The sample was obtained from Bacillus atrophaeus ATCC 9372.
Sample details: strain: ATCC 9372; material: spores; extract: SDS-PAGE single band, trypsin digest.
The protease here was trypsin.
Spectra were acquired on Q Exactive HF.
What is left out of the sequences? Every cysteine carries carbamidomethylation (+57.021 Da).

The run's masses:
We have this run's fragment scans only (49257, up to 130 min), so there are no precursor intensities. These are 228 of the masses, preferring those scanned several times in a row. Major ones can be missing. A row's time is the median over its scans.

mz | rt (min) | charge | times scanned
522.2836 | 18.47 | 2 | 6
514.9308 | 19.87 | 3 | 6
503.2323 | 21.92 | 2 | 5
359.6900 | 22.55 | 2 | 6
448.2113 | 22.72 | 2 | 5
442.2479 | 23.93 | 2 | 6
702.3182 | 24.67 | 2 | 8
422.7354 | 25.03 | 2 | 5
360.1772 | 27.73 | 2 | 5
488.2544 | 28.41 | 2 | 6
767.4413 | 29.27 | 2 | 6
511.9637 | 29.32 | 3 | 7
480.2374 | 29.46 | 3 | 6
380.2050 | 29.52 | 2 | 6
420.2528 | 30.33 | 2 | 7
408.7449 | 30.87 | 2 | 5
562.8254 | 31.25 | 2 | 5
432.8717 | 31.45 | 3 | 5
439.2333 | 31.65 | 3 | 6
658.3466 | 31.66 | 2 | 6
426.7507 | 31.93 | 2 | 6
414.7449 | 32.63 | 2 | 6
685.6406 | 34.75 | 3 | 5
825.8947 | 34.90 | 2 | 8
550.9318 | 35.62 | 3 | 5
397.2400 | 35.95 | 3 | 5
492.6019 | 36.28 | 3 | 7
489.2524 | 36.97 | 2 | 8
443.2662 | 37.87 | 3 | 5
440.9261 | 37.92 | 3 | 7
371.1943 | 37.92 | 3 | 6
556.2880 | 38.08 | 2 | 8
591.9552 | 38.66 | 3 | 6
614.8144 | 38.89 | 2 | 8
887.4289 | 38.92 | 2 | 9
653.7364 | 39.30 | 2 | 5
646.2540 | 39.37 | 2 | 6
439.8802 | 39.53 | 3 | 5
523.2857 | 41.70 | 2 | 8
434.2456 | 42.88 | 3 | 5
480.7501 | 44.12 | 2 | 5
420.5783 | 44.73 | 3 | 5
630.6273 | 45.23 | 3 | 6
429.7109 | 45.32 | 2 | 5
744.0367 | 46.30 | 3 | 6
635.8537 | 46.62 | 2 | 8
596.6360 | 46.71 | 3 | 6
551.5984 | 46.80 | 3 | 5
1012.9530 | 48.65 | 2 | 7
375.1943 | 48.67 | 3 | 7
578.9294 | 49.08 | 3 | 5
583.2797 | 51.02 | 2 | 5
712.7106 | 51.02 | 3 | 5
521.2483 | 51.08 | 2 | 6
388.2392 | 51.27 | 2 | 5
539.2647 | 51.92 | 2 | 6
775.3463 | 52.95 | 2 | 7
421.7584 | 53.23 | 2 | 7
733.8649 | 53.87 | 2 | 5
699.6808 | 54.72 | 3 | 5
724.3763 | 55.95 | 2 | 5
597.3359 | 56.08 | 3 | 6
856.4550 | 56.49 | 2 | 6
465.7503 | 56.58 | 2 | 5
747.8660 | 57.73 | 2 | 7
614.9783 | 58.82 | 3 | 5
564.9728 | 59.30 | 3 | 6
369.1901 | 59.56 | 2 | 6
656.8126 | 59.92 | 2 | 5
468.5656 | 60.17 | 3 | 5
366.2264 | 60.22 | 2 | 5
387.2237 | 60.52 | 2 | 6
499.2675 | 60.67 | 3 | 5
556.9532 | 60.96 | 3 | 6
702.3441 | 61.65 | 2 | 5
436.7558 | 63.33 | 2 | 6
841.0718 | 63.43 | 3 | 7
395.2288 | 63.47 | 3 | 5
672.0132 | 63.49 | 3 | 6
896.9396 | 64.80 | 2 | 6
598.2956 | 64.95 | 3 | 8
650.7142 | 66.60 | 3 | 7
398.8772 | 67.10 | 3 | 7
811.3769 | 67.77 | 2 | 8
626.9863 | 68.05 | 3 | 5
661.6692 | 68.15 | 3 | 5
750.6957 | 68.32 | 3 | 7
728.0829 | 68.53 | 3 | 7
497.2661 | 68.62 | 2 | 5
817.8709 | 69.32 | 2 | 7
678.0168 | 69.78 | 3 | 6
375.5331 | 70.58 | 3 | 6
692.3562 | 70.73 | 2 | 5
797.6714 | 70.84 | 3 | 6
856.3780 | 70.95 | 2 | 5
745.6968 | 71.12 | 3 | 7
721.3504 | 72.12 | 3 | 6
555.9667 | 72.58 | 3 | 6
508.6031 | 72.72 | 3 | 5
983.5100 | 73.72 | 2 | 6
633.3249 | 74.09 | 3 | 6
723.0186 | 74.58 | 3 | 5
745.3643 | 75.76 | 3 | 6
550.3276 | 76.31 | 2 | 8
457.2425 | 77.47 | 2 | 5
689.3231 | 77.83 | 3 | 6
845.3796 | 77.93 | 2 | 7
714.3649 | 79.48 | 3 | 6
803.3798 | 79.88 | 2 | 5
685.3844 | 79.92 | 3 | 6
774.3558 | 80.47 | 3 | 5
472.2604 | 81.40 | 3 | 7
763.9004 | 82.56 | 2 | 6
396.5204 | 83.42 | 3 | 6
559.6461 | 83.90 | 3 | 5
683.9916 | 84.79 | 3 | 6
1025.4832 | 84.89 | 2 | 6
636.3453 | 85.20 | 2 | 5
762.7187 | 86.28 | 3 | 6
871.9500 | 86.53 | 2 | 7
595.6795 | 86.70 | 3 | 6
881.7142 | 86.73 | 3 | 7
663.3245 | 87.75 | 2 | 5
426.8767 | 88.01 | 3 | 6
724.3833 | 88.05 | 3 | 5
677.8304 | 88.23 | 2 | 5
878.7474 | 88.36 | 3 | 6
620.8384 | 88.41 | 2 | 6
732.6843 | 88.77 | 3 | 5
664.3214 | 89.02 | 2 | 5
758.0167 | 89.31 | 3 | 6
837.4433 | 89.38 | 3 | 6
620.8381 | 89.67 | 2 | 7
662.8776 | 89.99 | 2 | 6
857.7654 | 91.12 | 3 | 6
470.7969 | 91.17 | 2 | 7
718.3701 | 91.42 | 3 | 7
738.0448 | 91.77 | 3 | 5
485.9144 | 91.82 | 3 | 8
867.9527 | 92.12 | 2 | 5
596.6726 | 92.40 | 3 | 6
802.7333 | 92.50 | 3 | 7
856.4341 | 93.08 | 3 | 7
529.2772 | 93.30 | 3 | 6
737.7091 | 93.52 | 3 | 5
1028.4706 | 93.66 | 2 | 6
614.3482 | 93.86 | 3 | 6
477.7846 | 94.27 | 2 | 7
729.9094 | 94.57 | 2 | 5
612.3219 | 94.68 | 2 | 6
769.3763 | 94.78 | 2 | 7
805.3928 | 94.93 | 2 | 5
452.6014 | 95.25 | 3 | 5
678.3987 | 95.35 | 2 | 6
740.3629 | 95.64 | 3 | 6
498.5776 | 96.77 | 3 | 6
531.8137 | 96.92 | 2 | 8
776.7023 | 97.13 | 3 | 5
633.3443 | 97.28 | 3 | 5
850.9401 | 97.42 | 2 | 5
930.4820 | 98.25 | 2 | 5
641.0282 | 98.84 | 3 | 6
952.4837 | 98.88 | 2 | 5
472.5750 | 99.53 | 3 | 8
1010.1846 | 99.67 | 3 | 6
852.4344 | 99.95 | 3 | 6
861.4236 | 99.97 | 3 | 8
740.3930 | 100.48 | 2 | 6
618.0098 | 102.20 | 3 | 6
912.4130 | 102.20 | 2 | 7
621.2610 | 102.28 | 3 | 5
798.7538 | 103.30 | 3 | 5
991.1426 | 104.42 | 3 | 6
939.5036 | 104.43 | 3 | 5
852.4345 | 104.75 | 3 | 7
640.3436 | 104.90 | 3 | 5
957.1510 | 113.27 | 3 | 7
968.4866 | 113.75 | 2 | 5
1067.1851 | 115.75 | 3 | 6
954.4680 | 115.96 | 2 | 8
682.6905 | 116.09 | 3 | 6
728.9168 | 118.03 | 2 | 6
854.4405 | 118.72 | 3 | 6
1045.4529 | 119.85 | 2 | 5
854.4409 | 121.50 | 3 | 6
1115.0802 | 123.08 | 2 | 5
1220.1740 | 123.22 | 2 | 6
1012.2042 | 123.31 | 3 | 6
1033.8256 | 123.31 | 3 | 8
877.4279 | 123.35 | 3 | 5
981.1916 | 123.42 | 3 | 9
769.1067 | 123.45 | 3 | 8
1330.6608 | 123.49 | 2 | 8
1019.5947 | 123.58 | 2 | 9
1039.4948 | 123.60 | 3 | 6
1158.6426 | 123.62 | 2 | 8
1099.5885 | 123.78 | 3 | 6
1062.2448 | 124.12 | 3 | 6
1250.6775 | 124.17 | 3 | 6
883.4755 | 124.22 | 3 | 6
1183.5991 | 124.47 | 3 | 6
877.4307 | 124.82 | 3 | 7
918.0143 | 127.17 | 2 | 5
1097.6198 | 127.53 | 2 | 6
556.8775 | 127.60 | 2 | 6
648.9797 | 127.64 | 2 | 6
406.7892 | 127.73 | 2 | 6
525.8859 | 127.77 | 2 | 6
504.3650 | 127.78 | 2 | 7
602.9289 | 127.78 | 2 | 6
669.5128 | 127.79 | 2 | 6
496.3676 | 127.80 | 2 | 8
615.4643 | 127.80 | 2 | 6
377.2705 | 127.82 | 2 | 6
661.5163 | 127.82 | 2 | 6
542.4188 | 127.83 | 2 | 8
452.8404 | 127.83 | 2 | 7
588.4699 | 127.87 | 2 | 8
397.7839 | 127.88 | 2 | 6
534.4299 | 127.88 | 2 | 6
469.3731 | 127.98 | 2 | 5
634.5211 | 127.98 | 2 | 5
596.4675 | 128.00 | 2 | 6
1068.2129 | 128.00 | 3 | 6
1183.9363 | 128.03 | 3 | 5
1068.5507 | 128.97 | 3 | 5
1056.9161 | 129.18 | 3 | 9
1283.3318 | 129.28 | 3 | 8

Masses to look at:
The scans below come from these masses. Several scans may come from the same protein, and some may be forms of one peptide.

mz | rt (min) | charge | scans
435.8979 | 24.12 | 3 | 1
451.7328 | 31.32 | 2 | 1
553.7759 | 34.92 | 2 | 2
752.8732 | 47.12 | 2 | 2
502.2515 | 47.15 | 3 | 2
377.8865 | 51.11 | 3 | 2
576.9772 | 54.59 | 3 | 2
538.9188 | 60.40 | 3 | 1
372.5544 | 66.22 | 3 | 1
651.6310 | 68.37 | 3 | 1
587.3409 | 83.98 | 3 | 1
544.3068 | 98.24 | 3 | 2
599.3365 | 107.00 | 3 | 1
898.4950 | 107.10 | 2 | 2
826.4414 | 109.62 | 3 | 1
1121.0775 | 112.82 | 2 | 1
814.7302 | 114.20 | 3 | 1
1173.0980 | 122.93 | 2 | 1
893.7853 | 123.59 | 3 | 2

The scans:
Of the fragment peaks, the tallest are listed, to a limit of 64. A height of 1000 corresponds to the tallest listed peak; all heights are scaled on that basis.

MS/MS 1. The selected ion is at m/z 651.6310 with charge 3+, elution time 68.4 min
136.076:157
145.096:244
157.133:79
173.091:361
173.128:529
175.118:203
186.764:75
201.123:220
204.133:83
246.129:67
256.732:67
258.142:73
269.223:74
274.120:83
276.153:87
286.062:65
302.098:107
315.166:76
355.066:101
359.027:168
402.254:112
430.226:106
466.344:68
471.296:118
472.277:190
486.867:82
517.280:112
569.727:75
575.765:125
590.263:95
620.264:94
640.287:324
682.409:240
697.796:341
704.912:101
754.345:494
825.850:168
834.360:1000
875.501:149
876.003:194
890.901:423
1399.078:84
Matched peaks:
y1	175.118
y3	402.254
y4	517.280
y10^2	575.765
y11^2	640.287
y12^2	697.796
y13^2	754.345
y14^2	834.360
y15^2	890.901
b2	173.091
y14-NH3^2	825.850
a2	145.096
internal-SI-CO	173.128
internal-SI	201.123
internal-IC-CO	246.129
internal-IC	274.120
internal-ADD	302.098
Candidates, best first:
#1 TAICLDESICSADDARR 0.99

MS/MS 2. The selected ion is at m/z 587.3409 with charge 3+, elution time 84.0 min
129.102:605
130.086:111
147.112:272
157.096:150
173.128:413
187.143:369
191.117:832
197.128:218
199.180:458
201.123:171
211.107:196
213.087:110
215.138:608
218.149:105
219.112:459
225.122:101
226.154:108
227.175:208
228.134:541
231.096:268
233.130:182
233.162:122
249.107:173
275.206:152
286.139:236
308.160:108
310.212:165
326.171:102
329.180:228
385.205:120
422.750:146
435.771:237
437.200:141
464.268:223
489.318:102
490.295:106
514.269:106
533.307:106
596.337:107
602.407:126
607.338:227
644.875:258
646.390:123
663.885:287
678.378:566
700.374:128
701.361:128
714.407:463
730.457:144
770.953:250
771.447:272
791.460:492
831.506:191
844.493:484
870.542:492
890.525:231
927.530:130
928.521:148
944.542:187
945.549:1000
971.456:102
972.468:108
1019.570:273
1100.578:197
Matched peaks:
y1	147.112
y2	275.206
y7	870.542
y7^2	435.771
y9	1100.578
y10^2	607.338
y11^2	663.885
y12^2	714.407
y13^2	770.953
y14^2	844.493
b2	219.112
b12^2	678.378
y1-H2O	129.102
y1-NH3	130.086
a2	191.117
internal-PKQLE	596.337
Candidates, best first:
#1 AFITLLDDPKQLEKK picked at isotope +1 0.99

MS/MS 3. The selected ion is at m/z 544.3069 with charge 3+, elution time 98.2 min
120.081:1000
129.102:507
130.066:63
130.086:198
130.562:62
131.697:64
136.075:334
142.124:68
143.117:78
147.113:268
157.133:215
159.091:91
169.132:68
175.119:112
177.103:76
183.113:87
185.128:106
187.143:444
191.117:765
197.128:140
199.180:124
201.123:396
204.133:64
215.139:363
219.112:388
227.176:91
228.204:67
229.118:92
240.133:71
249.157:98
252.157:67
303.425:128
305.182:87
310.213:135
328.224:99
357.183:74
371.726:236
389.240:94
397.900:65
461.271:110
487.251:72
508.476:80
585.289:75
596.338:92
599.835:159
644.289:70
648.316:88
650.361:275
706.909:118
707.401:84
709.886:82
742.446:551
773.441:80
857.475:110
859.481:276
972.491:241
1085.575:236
Matched peaks:
y1	147.113
y3	389.240
y6	742.446
y6^2	371.726
y7	857.475
y8	972.491
y9	1085.575
y10^2	599.835
y11^2	650.361
y12^2	706.909
b2	219.112
y1-H2O	129.102
y1-NH3	130.086
y2-NH3^2	130.066
a2	191.117
internal-IT-CO	187.143
internal-IT-H2O	197.128
internal-LL-CO	199.180
internal-LD-CO	201.123
internal-IT	215.139
internal-LL	227.176
internal-LD	229.118
internal-ITL-H2O	310.213
internal-ITL	328.224
internal-PKQLE	596.338
immonium F	120.081
Candidates, best first:
#1 AFITLLDDPKQLEK 0.99

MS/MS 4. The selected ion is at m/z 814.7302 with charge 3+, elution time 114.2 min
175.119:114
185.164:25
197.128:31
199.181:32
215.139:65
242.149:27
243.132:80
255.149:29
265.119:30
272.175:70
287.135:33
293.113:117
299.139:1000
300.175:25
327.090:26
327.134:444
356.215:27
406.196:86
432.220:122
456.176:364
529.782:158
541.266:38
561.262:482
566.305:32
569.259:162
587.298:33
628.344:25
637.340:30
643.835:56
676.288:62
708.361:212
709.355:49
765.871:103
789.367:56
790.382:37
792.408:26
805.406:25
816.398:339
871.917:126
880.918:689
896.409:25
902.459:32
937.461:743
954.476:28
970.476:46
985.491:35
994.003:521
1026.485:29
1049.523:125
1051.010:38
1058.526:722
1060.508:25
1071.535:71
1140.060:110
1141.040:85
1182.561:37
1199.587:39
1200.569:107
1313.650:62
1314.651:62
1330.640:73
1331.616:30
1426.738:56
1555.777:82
Matched peaks:
y1	175.119
y4	432.220
y5	561.262
y6	676.288
y7	789.367
y8	902.459
y9^2	529.782
y10^2	587.298
y11^2	643.835
y12^2	708.361
y13^2	765.871
y14^2	816.398
y15^2	880.918
y16^2	937.461
y17^2	994.003
y18^2	1058.526
y19^2	1140.060
b2	327.134
b3	456.176
b4	569.259
y2-NH3	287.135
y15-H2O^2	871.917
y17-NH3^2	985.491
y18-H2O^2	1049.523
a2	299.139
a4	541.266
internal-EL-CO	215.139
internal-EL	243.132
internal-YE-CO	265.119
internal-YE	293.113
internal-ELI	356.215
internal-YEL	406.196
Candidates, best first:
#1 YYELIETDELDRILDEGAER 0.99

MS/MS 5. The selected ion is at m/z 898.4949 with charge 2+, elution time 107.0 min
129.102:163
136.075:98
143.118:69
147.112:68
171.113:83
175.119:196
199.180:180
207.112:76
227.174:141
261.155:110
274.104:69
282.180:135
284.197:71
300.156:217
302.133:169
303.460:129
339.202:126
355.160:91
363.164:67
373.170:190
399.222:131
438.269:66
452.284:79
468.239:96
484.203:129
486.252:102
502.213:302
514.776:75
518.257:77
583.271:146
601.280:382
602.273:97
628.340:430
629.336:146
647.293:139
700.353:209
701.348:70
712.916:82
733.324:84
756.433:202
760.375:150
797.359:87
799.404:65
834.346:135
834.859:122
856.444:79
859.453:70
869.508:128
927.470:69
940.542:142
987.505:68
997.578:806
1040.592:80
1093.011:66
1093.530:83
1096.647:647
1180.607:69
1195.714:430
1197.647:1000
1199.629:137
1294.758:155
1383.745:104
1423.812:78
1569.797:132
Matched peaks:
y1	175.119
y5	628.340
y6	756.433
y7	869.508
y8	940.542
y9	997.578
y10	1096.647
y11	1195.714
y13	1423.812
b3	302.133
b4	373.170
b5	502.213
b6	601.280
b7	700.353
b8	799.404
b9	856.444
b10	927.470
b4-H2O	355.160
b5-H2O	484.203
b6-H2O	583.271
internal-VA-CO	143.118
internal-VA	171.113
internal-VAE	300.156
internal-PIQ	339.202
internal-VAEV	399.222
Candidates, best first:
#1 SDVAEVVVGALKPIQDR 0.90

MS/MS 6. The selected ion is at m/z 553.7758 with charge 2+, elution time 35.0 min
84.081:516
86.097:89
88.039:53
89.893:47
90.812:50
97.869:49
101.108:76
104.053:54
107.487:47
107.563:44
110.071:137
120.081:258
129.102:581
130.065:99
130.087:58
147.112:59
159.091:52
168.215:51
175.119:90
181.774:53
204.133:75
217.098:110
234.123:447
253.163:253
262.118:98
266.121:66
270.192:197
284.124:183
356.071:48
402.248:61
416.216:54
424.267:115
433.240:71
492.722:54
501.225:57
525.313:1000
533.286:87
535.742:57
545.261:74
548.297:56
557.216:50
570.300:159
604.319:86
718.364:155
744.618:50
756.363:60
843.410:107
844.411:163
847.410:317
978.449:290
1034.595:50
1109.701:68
Matched peaks:
y1	175.119
y4	402.248
y5	533.286
y6	604.319
y7	718.364
y8	847.410
y9	978.449
a1	101.108
precursor-NH3^2	545.261
immonium K-NH3	84.081
immonium L/I	86.097
immonium M	104.053
Candidates, best first:
#1 KMENAMGLGR 0.99

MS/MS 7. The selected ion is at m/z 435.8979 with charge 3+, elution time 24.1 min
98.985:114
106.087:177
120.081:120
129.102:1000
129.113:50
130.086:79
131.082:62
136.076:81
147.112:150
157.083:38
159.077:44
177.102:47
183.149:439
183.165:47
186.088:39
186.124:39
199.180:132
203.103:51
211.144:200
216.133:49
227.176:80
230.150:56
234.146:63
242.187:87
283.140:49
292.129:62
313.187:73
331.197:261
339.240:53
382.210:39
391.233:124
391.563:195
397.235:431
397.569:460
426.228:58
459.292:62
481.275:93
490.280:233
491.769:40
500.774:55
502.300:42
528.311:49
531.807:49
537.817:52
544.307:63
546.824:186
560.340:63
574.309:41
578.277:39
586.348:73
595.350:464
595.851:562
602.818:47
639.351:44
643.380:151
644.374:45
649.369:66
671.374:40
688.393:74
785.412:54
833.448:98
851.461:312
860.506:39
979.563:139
Matched peaks:
y1	147.112
y4^2	216.133
y5	528.311
y7	785.412
y9^2	500.774
y10^2	574.309
y11^2	602.818
b2	159.077
y1-H2O	129.102
y1-NH3	130.086
y6-NH3	639.351
y9-H2O^2	491.769
a2	131.082
immonium F	120.081
Candidates, best first:
#1 TGFSKEQPNAVK 0.90
Likely also present: IPLKYQTKPSK (3+), giving b2 211.144, y2 234.146, y3 331.197, y4 459.292, y5 560.340, y6 688.393, y7 851.461

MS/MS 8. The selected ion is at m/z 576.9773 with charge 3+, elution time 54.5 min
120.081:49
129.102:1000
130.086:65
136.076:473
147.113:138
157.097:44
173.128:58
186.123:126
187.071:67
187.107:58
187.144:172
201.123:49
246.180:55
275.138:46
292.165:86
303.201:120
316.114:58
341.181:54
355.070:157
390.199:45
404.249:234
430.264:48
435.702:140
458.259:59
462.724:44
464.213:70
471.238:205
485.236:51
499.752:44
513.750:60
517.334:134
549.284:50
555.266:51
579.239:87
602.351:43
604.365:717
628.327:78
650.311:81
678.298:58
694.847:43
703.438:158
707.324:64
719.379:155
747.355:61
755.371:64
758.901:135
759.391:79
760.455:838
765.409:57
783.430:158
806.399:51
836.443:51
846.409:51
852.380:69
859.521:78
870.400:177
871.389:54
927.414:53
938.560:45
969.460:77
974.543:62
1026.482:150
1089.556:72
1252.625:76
Matched peaks:
y1	147.113
y2	246.180
y3	303.201
y4	404.249
y5	517.334
y6	604.365
y7	703.438
y8	760.455
y9	859.521
y9^2	430.264
y10	974.543
y12	1252.625
y14^2	719.379
y15^2	783.430
b2	292.165
b6	755.371
b7	870.400
b7^2	435.702
b8	969.460
b8^2	485.236
b9	1026.482
b9^2	513.750
y1-H2O	129.102
y1-NH3	130.086
b2-NH3	275.138
b7-H2O	852.380
internal-VG	157.097
internal-SI-CO	173.128
internal-KG	186.123
internal-VS	187.107
internal-SI	201.123
internal-GKYD	464.213
immonium Y	136.076
Candidates, best first:
#1 YKGKYDDVGVSITGVK 0.99

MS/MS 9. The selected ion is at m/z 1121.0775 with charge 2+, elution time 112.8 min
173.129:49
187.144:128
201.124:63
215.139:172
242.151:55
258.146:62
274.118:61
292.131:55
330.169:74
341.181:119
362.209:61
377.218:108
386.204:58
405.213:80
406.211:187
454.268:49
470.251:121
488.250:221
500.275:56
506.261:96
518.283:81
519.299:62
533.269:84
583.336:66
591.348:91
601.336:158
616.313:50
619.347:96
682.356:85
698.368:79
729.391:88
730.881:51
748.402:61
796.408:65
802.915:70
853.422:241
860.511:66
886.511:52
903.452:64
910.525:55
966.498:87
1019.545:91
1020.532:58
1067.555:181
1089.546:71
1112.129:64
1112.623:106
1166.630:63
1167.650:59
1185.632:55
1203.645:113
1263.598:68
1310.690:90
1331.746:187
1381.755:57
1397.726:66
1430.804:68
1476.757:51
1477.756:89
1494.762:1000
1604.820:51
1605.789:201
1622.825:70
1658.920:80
Matched peaks:
y4	406.211
y5	519.299
y6	682.356
y7	796.408
y8	853.422
y9	966.498
y10	1067.555
y11	1166.630
y13	1310.690
y14	1397.726
y15	1494.762
y16	1622.825
b2	215.139
b3	362.209
b5	506.261
b6	619.347
y15-H2O	1476.757
y15-NH3	1477.756
y16-H2O	1604.820
y16-NH3	1605.789
y16-H2O^2	802.915
b5-H2O	488.250
b6-H2O	601.336
b7-H2O	729.391
a2	187.144
a6	591.348
internal-VT-CO	173.129
internal-VT	201.124
internal-IQ	242.151
internal-SGI	258.146
internal-FSG-H2O	274.118
internal-FSG	292.131
internal-SGIQ	386.204
internal-IFSG	405.213
Candidates, best first:
#1 TIFSGIQPSGSVTLGNYIGAMK 0.90

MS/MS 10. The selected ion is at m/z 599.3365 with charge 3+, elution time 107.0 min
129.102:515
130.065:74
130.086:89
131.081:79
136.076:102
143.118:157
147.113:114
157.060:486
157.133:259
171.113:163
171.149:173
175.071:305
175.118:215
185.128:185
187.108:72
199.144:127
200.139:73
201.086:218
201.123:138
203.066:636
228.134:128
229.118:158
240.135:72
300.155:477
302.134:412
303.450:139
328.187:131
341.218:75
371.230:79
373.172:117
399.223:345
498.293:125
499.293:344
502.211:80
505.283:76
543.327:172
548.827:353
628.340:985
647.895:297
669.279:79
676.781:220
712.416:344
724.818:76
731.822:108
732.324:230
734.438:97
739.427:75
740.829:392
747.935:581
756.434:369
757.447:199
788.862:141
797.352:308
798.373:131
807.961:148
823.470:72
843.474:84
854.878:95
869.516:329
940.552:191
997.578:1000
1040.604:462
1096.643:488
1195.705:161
Same neutral mass as scan 5, in a different charge state and at about the same time. Recurring here: that scan's y1, y5, y6, y7, y8, y9, y10 and y11.
Matched peaks:
y1	175.118
y5	628.340
y6	756.434
y7	869.516
y8	940.552
y9	997.578
y9^2	499.293
y10	1096.643
y10^2	548.827
y11	1195.705
y12^2	647.895
y13^2	712.416
y14^2	747.935
b2	203.066
b3	302.134
b4	373.172
b5	502.211
y14-NH3^2	739.427
a2	175.071
internal-VA-CO	143.118
internal-AL-CO	157.133
internal-VA	171.113
internal-VV-CO	171.149
internal-AL	185.128
internal-VV	199.144
internal-AE	201.086
internal-EV-CO	201.123
internal-VGA	228.134
internal-EV	229.118
internal-VAE	300.155
internal-EVV	328.187
internal-VGAL	341.218
internal-VAEV	399.223
Candidates, best first:
#1 SDVAEVVVGALKPIQDR 0.99

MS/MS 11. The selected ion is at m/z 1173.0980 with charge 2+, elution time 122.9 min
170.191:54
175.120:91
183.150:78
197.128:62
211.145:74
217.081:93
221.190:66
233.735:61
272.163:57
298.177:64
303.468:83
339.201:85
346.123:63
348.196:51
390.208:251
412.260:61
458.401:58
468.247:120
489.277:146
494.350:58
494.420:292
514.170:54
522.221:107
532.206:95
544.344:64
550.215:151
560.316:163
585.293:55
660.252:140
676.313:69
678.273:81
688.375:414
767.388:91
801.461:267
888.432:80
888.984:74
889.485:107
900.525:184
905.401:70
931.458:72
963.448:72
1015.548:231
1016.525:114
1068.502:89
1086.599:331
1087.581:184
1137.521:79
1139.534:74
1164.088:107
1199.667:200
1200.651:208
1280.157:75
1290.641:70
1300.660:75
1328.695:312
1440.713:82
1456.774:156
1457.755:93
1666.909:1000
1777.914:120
Matched peaks: no ion series assigned
Candidates, best first: unidentified

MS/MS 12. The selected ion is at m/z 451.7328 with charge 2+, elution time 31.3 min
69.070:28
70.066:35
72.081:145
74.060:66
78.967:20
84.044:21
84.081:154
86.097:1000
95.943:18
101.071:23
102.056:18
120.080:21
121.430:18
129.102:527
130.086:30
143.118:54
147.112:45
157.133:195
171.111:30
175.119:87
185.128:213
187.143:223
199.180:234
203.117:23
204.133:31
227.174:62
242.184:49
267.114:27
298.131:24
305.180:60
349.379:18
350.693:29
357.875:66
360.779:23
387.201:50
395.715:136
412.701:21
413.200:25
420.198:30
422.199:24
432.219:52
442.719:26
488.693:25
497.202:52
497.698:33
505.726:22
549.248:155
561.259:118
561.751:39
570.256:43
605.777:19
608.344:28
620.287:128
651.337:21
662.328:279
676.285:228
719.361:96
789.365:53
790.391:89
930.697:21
Against scan 4, the neutral mass is about 1539.72 Da lighter. The peaks in common include that scan's y1, y4, y5, y6 and y7.
Matched peaks:
y1	175.119
y4	432.219
y5	561.259
y6	676.285
y7	789.365
b2	227.174
a2	199.180
precursor-H2O^2	442.719
immonium E-H2O	84.044
immonium L/I	86.097
Candidates, best first:
#1 ILDEGAER 0.99

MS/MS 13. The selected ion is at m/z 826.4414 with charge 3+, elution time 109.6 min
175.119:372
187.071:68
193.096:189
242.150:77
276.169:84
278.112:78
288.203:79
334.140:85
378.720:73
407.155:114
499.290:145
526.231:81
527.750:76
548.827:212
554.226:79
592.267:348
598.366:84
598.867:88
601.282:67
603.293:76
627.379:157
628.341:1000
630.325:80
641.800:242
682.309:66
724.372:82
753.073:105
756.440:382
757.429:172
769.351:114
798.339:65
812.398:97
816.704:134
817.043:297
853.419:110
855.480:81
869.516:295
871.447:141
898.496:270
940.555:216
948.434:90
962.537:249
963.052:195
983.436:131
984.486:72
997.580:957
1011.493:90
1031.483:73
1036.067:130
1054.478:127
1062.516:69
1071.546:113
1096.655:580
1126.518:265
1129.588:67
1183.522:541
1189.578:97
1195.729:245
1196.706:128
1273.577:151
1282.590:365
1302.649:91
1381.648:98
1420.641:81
Against scan 10, the neutral mass is about 681.31 Da heavier. Shared peaks include scan 10's y6, y7, y8, y9, y9^2, y10, y10^2 and y11. Moved by the same mass: that scan's b3 to 983.436 (b9 here), b4 to 1054.478 (b10 here), b5 to 1183.522 (b11 here).
Matched peaks:
y1	175.119
y5	628.341
y6	756.440
y6^2	378.720
y7	869.516
y8	940.555
y9	997.580
y9^2	499.290
y10	1096.655
y10^2	548.827
y11	1195.729
y11^2	598.366
y17^2	898.496
y18^2	962.537
y19^2	1036.067
y21^3	753.073
b3	278.112
b4	407.155
b5	554.226
b6	682.309
b7	769.351
b9	983.436
b10	1054.478
b10^2	527.750
b11	1183.522
b11^2	592.267
b12	1282.590
b12^2	641.800
b13	1381.648
a2	193.096
a5	526.231
internal-GE	187.071
internal-IQ	242.150
internal-FK	276.169
internal-GEF	334.140
y11^2 isotope	598.867
Candidates, best first:
#1 GYGEFKSDVAEVVVGALKPIQDR 0.99

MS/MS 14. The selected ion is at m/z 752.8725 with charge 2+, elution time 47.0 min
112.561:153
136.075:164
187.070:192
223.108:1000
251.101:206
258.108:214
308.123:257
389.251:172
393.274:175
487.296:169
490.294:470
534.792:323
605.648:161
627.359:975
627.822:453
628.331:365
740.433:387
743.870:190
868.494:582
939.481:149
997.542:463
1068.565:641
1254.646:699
Matched peaks:
y3	389.251
y4	490.294
y5	627.359
y6	740.433
y7	868.494
y8	997.542
y9	1068.565
y9^2	534.792
y11	1254.646
y11^2	627.822
b2	251.101
b3	308.123
a2	223.108
precursor-H2O^2	743.870
internal-GE	187.070
internal-EQ	258.108
immonium Y	136.075
Candidates, best first:
#1 SYGEAEQIHTITR 0.99

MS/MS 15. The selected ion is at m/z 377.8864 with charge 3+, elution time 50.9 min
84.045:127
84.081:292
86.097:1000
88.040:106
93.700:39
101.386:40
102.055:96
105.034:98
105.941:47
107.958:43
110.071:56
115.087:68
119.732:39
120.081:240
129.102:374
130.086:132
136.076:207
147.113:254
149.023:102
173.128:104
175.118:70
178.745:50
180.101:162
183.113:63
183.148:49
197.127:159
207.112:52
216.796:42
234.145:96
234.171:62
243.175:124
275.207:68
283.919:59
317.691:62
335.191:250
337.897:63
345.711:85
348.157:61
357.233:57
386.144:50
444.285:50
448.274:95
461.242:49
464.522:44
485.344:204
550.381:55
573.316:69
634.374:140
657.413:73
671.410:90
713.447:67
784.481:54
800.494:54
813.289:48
Matched peaks:
y1	147.113
y2	275.207
y4	485.344
y4^2	243.175
y6	671.410
y7	784.481
b3	348.157
b4	461.242
y1-H2O	129.102
y1-NH3	130.086
b2-CH4SO	197.127
immonium K-NH3	84.081
immonium L/I	86.097
immonium D	88.040
Candidates, best first:
#1 IM[+15.9949]SLADPLKK 0.99

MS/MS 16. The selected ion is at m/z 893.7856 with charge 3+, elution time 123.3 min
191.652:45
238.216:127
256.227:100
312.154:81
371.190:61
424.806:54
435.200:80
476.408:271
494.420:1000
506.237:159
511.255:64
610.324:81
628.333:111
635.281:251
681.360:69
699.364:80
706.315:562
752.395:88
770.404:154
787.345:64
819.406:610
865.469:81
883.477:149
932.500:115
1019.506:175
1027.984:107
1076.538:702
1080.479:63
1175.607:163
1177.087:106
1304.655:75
Matched peaks: no ion series assigned
Candidates, best first: no reliable match

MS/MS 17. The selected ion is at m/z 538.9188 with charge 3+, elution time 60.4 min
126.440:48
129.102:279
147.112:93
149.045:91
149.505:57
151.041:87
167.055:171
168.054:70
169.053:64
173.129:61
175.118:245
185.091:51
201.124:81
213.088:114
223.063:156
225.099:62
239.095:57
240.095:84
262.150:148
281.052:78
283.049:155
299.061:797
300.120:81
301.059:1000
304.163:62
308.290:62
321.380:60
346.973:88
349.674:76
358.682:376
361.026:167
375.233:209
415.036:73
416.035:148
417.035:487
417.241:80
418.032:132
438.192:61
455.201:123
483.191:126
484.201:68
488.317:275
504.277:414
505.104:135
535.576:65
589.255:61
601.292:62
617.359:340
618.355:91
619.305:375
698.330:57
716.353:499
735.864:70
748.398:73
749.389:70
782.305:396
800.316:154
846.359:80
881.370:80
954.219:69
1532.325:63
Matched peaks:
y1	175.118
y2	304.163
y3	417.241
y4	504.277
y5	619.305
y6	716.353
y6^2	358.682
b7	800.316
y5-H2O	601.292
y6-H2O^2	349.674
b4-H2O	483.191
b7-H2O	782.305
b8-H2O	881.370
internal-PSD	300.120
Candidates, best first:
#1 EFSHPSDVPDSLER 0.99

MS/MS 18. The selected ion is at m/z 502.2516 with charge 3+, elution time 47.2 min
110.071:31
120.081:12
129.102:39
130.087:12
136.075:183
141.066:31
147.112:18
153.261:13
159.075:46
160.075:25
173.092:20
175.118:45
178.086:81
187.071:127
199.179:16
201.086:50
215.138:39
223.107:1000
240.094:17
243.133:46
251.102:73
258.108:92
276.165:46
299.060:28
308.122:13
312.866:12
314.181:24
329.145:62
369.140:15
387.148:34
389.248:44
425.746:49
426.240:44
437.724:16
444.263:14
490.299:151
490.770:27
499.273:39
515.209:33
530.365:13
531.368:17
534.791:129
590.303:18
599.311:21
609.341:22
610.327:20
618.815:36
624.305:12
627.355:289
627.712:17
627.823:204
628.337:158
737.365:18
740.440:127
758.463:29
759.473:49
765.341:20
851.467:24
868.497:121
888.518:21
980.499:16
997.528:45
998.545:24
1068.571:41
The same neutral mass as scan 14, at another charge and at about the same time. The peaks in common include that scan's y4, y5, y6, y7, y8, y9, y9^2 and y11^2.
Matched peaks:
y1	175.118
y2	276.165
y3	389.248
y4	490.299
y5	627.355
y5^2	314.181
y6	740.440
y7	868.497
y8	997.528
y8^2	499.273
y9	1068.571
y9^2	534.791
y10^2	599.311
y11^2	627.823
b2	251.102
b3	308.122
y5-H2O	609.341
y5-NH3	610.327
y7-NH3	851.467
y7-H2O^2	425.746
y7-NH3^2	426.240
y8-NH3	980.499
y10-H2O^2	590.303
y11-H2O^2	618.815
a2	223.107
internal-GE-CO	159.075
internal-EA-CO	173.092
internal-GE	187.071
internal-EA	201.086
internal-TI	215.138
internal-EQ	258.108
internal-AEQ	329.145
internal-GEAE	387.148
immonium H	110.071
immonium Y	136.075
Candidates, best first:
#1 SYGEAEQIHTITR 0.99

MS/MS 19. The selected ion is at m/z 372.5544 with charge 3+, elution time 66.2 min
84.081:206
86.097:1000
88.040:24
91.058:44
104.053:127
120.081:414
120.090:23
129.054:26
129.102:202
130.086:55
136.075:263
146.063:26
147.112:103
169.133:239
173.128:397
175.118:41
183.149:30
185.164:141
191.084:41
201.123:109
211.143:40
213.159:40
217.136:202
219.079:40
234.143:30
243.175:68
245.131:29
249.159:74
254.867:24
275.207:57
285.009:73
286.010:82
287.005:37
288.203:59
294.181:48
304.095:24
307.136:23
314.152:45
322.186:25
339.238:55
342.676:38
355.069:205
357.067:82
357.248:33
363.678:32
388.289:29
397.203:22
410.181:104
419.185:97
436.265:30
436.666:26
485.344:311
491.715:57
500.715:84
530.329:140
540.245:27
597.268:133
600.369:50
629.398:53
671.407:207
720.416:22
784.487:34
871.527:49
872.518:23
Relative to scan 15, this peptide measures about 16.00 Da lighter. The peaks in common include scan 15's y1, y2, y4, y4^2, y6 and y7.
Matched peaks:
y1	147.112
y2	275.207
y3	388.289
y4	485.344
y4^2	243.175
y5	600.369
y6	671.407
y7	784.487
y8	871.527
y8^2	436.265
b2	245.131
y1-H2O	129.102
y1-NH3	130.086
b3-H2O	314.152
a2	217.136
internal-PLK	339.238
immonium K-NH3	84.081
immonium L/I	86.097
immonium D	88.040
immonium M	104.053
Candidates, best first:
#1 IMSLADPLKK 0.99

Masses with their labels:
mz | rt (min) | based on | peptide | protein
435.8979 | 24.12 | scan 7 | TGFSKEQPNAVK | Glycine betaine ABC transporter glycine betaine-binding lipoprotein (A0ABM5M467)
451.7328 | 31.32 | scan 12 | ILDEGAER | trpS
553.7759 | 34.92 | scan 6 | KMENAMGLGR | trpS
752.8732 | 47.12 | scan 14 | SYGEAEQIHTITR | Glycine betaine ABC transporter glycine betaine-binding lipoprotein (A0ABM5M467)
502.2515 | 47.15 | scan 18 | SYGEAEQIHTITR | Glycine betaine ABC transporter glycine betaine-binding lipoprotein (A0ABM5M467)
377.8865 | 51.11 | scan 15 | IM[+15.9949]SLADPLKK | trpS
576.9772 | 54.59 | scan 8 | YKGKYDDVGVSITGVK | Glycine betaine ABC transporter glycine betaine-binding lipoprotein (A0ABM5M467)
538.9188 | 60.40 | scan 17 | EFSHPSDVPDSLER | menC
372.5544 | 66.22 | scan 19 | IMSLADPLKK | trpS
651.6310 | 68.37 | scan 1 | TAICLDESICSADDARR | menC
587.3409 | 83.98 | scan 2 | AFITLLDDPKQLEKK picked at isotope +1 | trpS
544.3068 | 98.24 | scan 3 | AFITLLDDPKQLEK | trpS
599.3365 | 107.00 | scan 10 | SDVAEVVVGALKPIQDR | trpS
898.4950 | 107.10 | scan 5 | SDVAEVVVGALKPIQDR | trpS
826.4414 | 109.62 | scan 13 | GYGEFKSDVAEVVVGALKPIQDR | trpS
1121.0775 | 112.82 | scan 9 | TIFSGIQPSGSVTLGNYIGAMK | trpS
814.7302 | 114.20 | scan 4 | YYELIETDELDRILDEGAER | trpS
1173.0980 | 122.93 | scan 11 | unassigned | -
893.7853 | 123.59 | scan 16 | unassigned | -

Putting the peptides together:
- Scans 1 and 17: 2 peptides of o-succinylbenzoate synthase (menC, A0ABM5M0C1). These scans cover residues 81-94 and 234-250 of its 371 residues.
- Scans 2, 3, 4, 5, 6, 9, 10, 12, 13, 15 and 19: 9 peptides of Tryptophan--tRNA ligase (trpS, A0ABN3Z9P5). These scans cover residues 4-25, 184-193, 203-217, 265-307 and 318-327 of its 330 residues.
- Scans 7, 8, 14 and 18: 3 peptides of Glycine betaine ABC transporter glycine betaine-binding lipoprotein (BATR1942_20145, A0ABM5M467). These scans cover residues 113-137 and 258-273 of its 293 residues.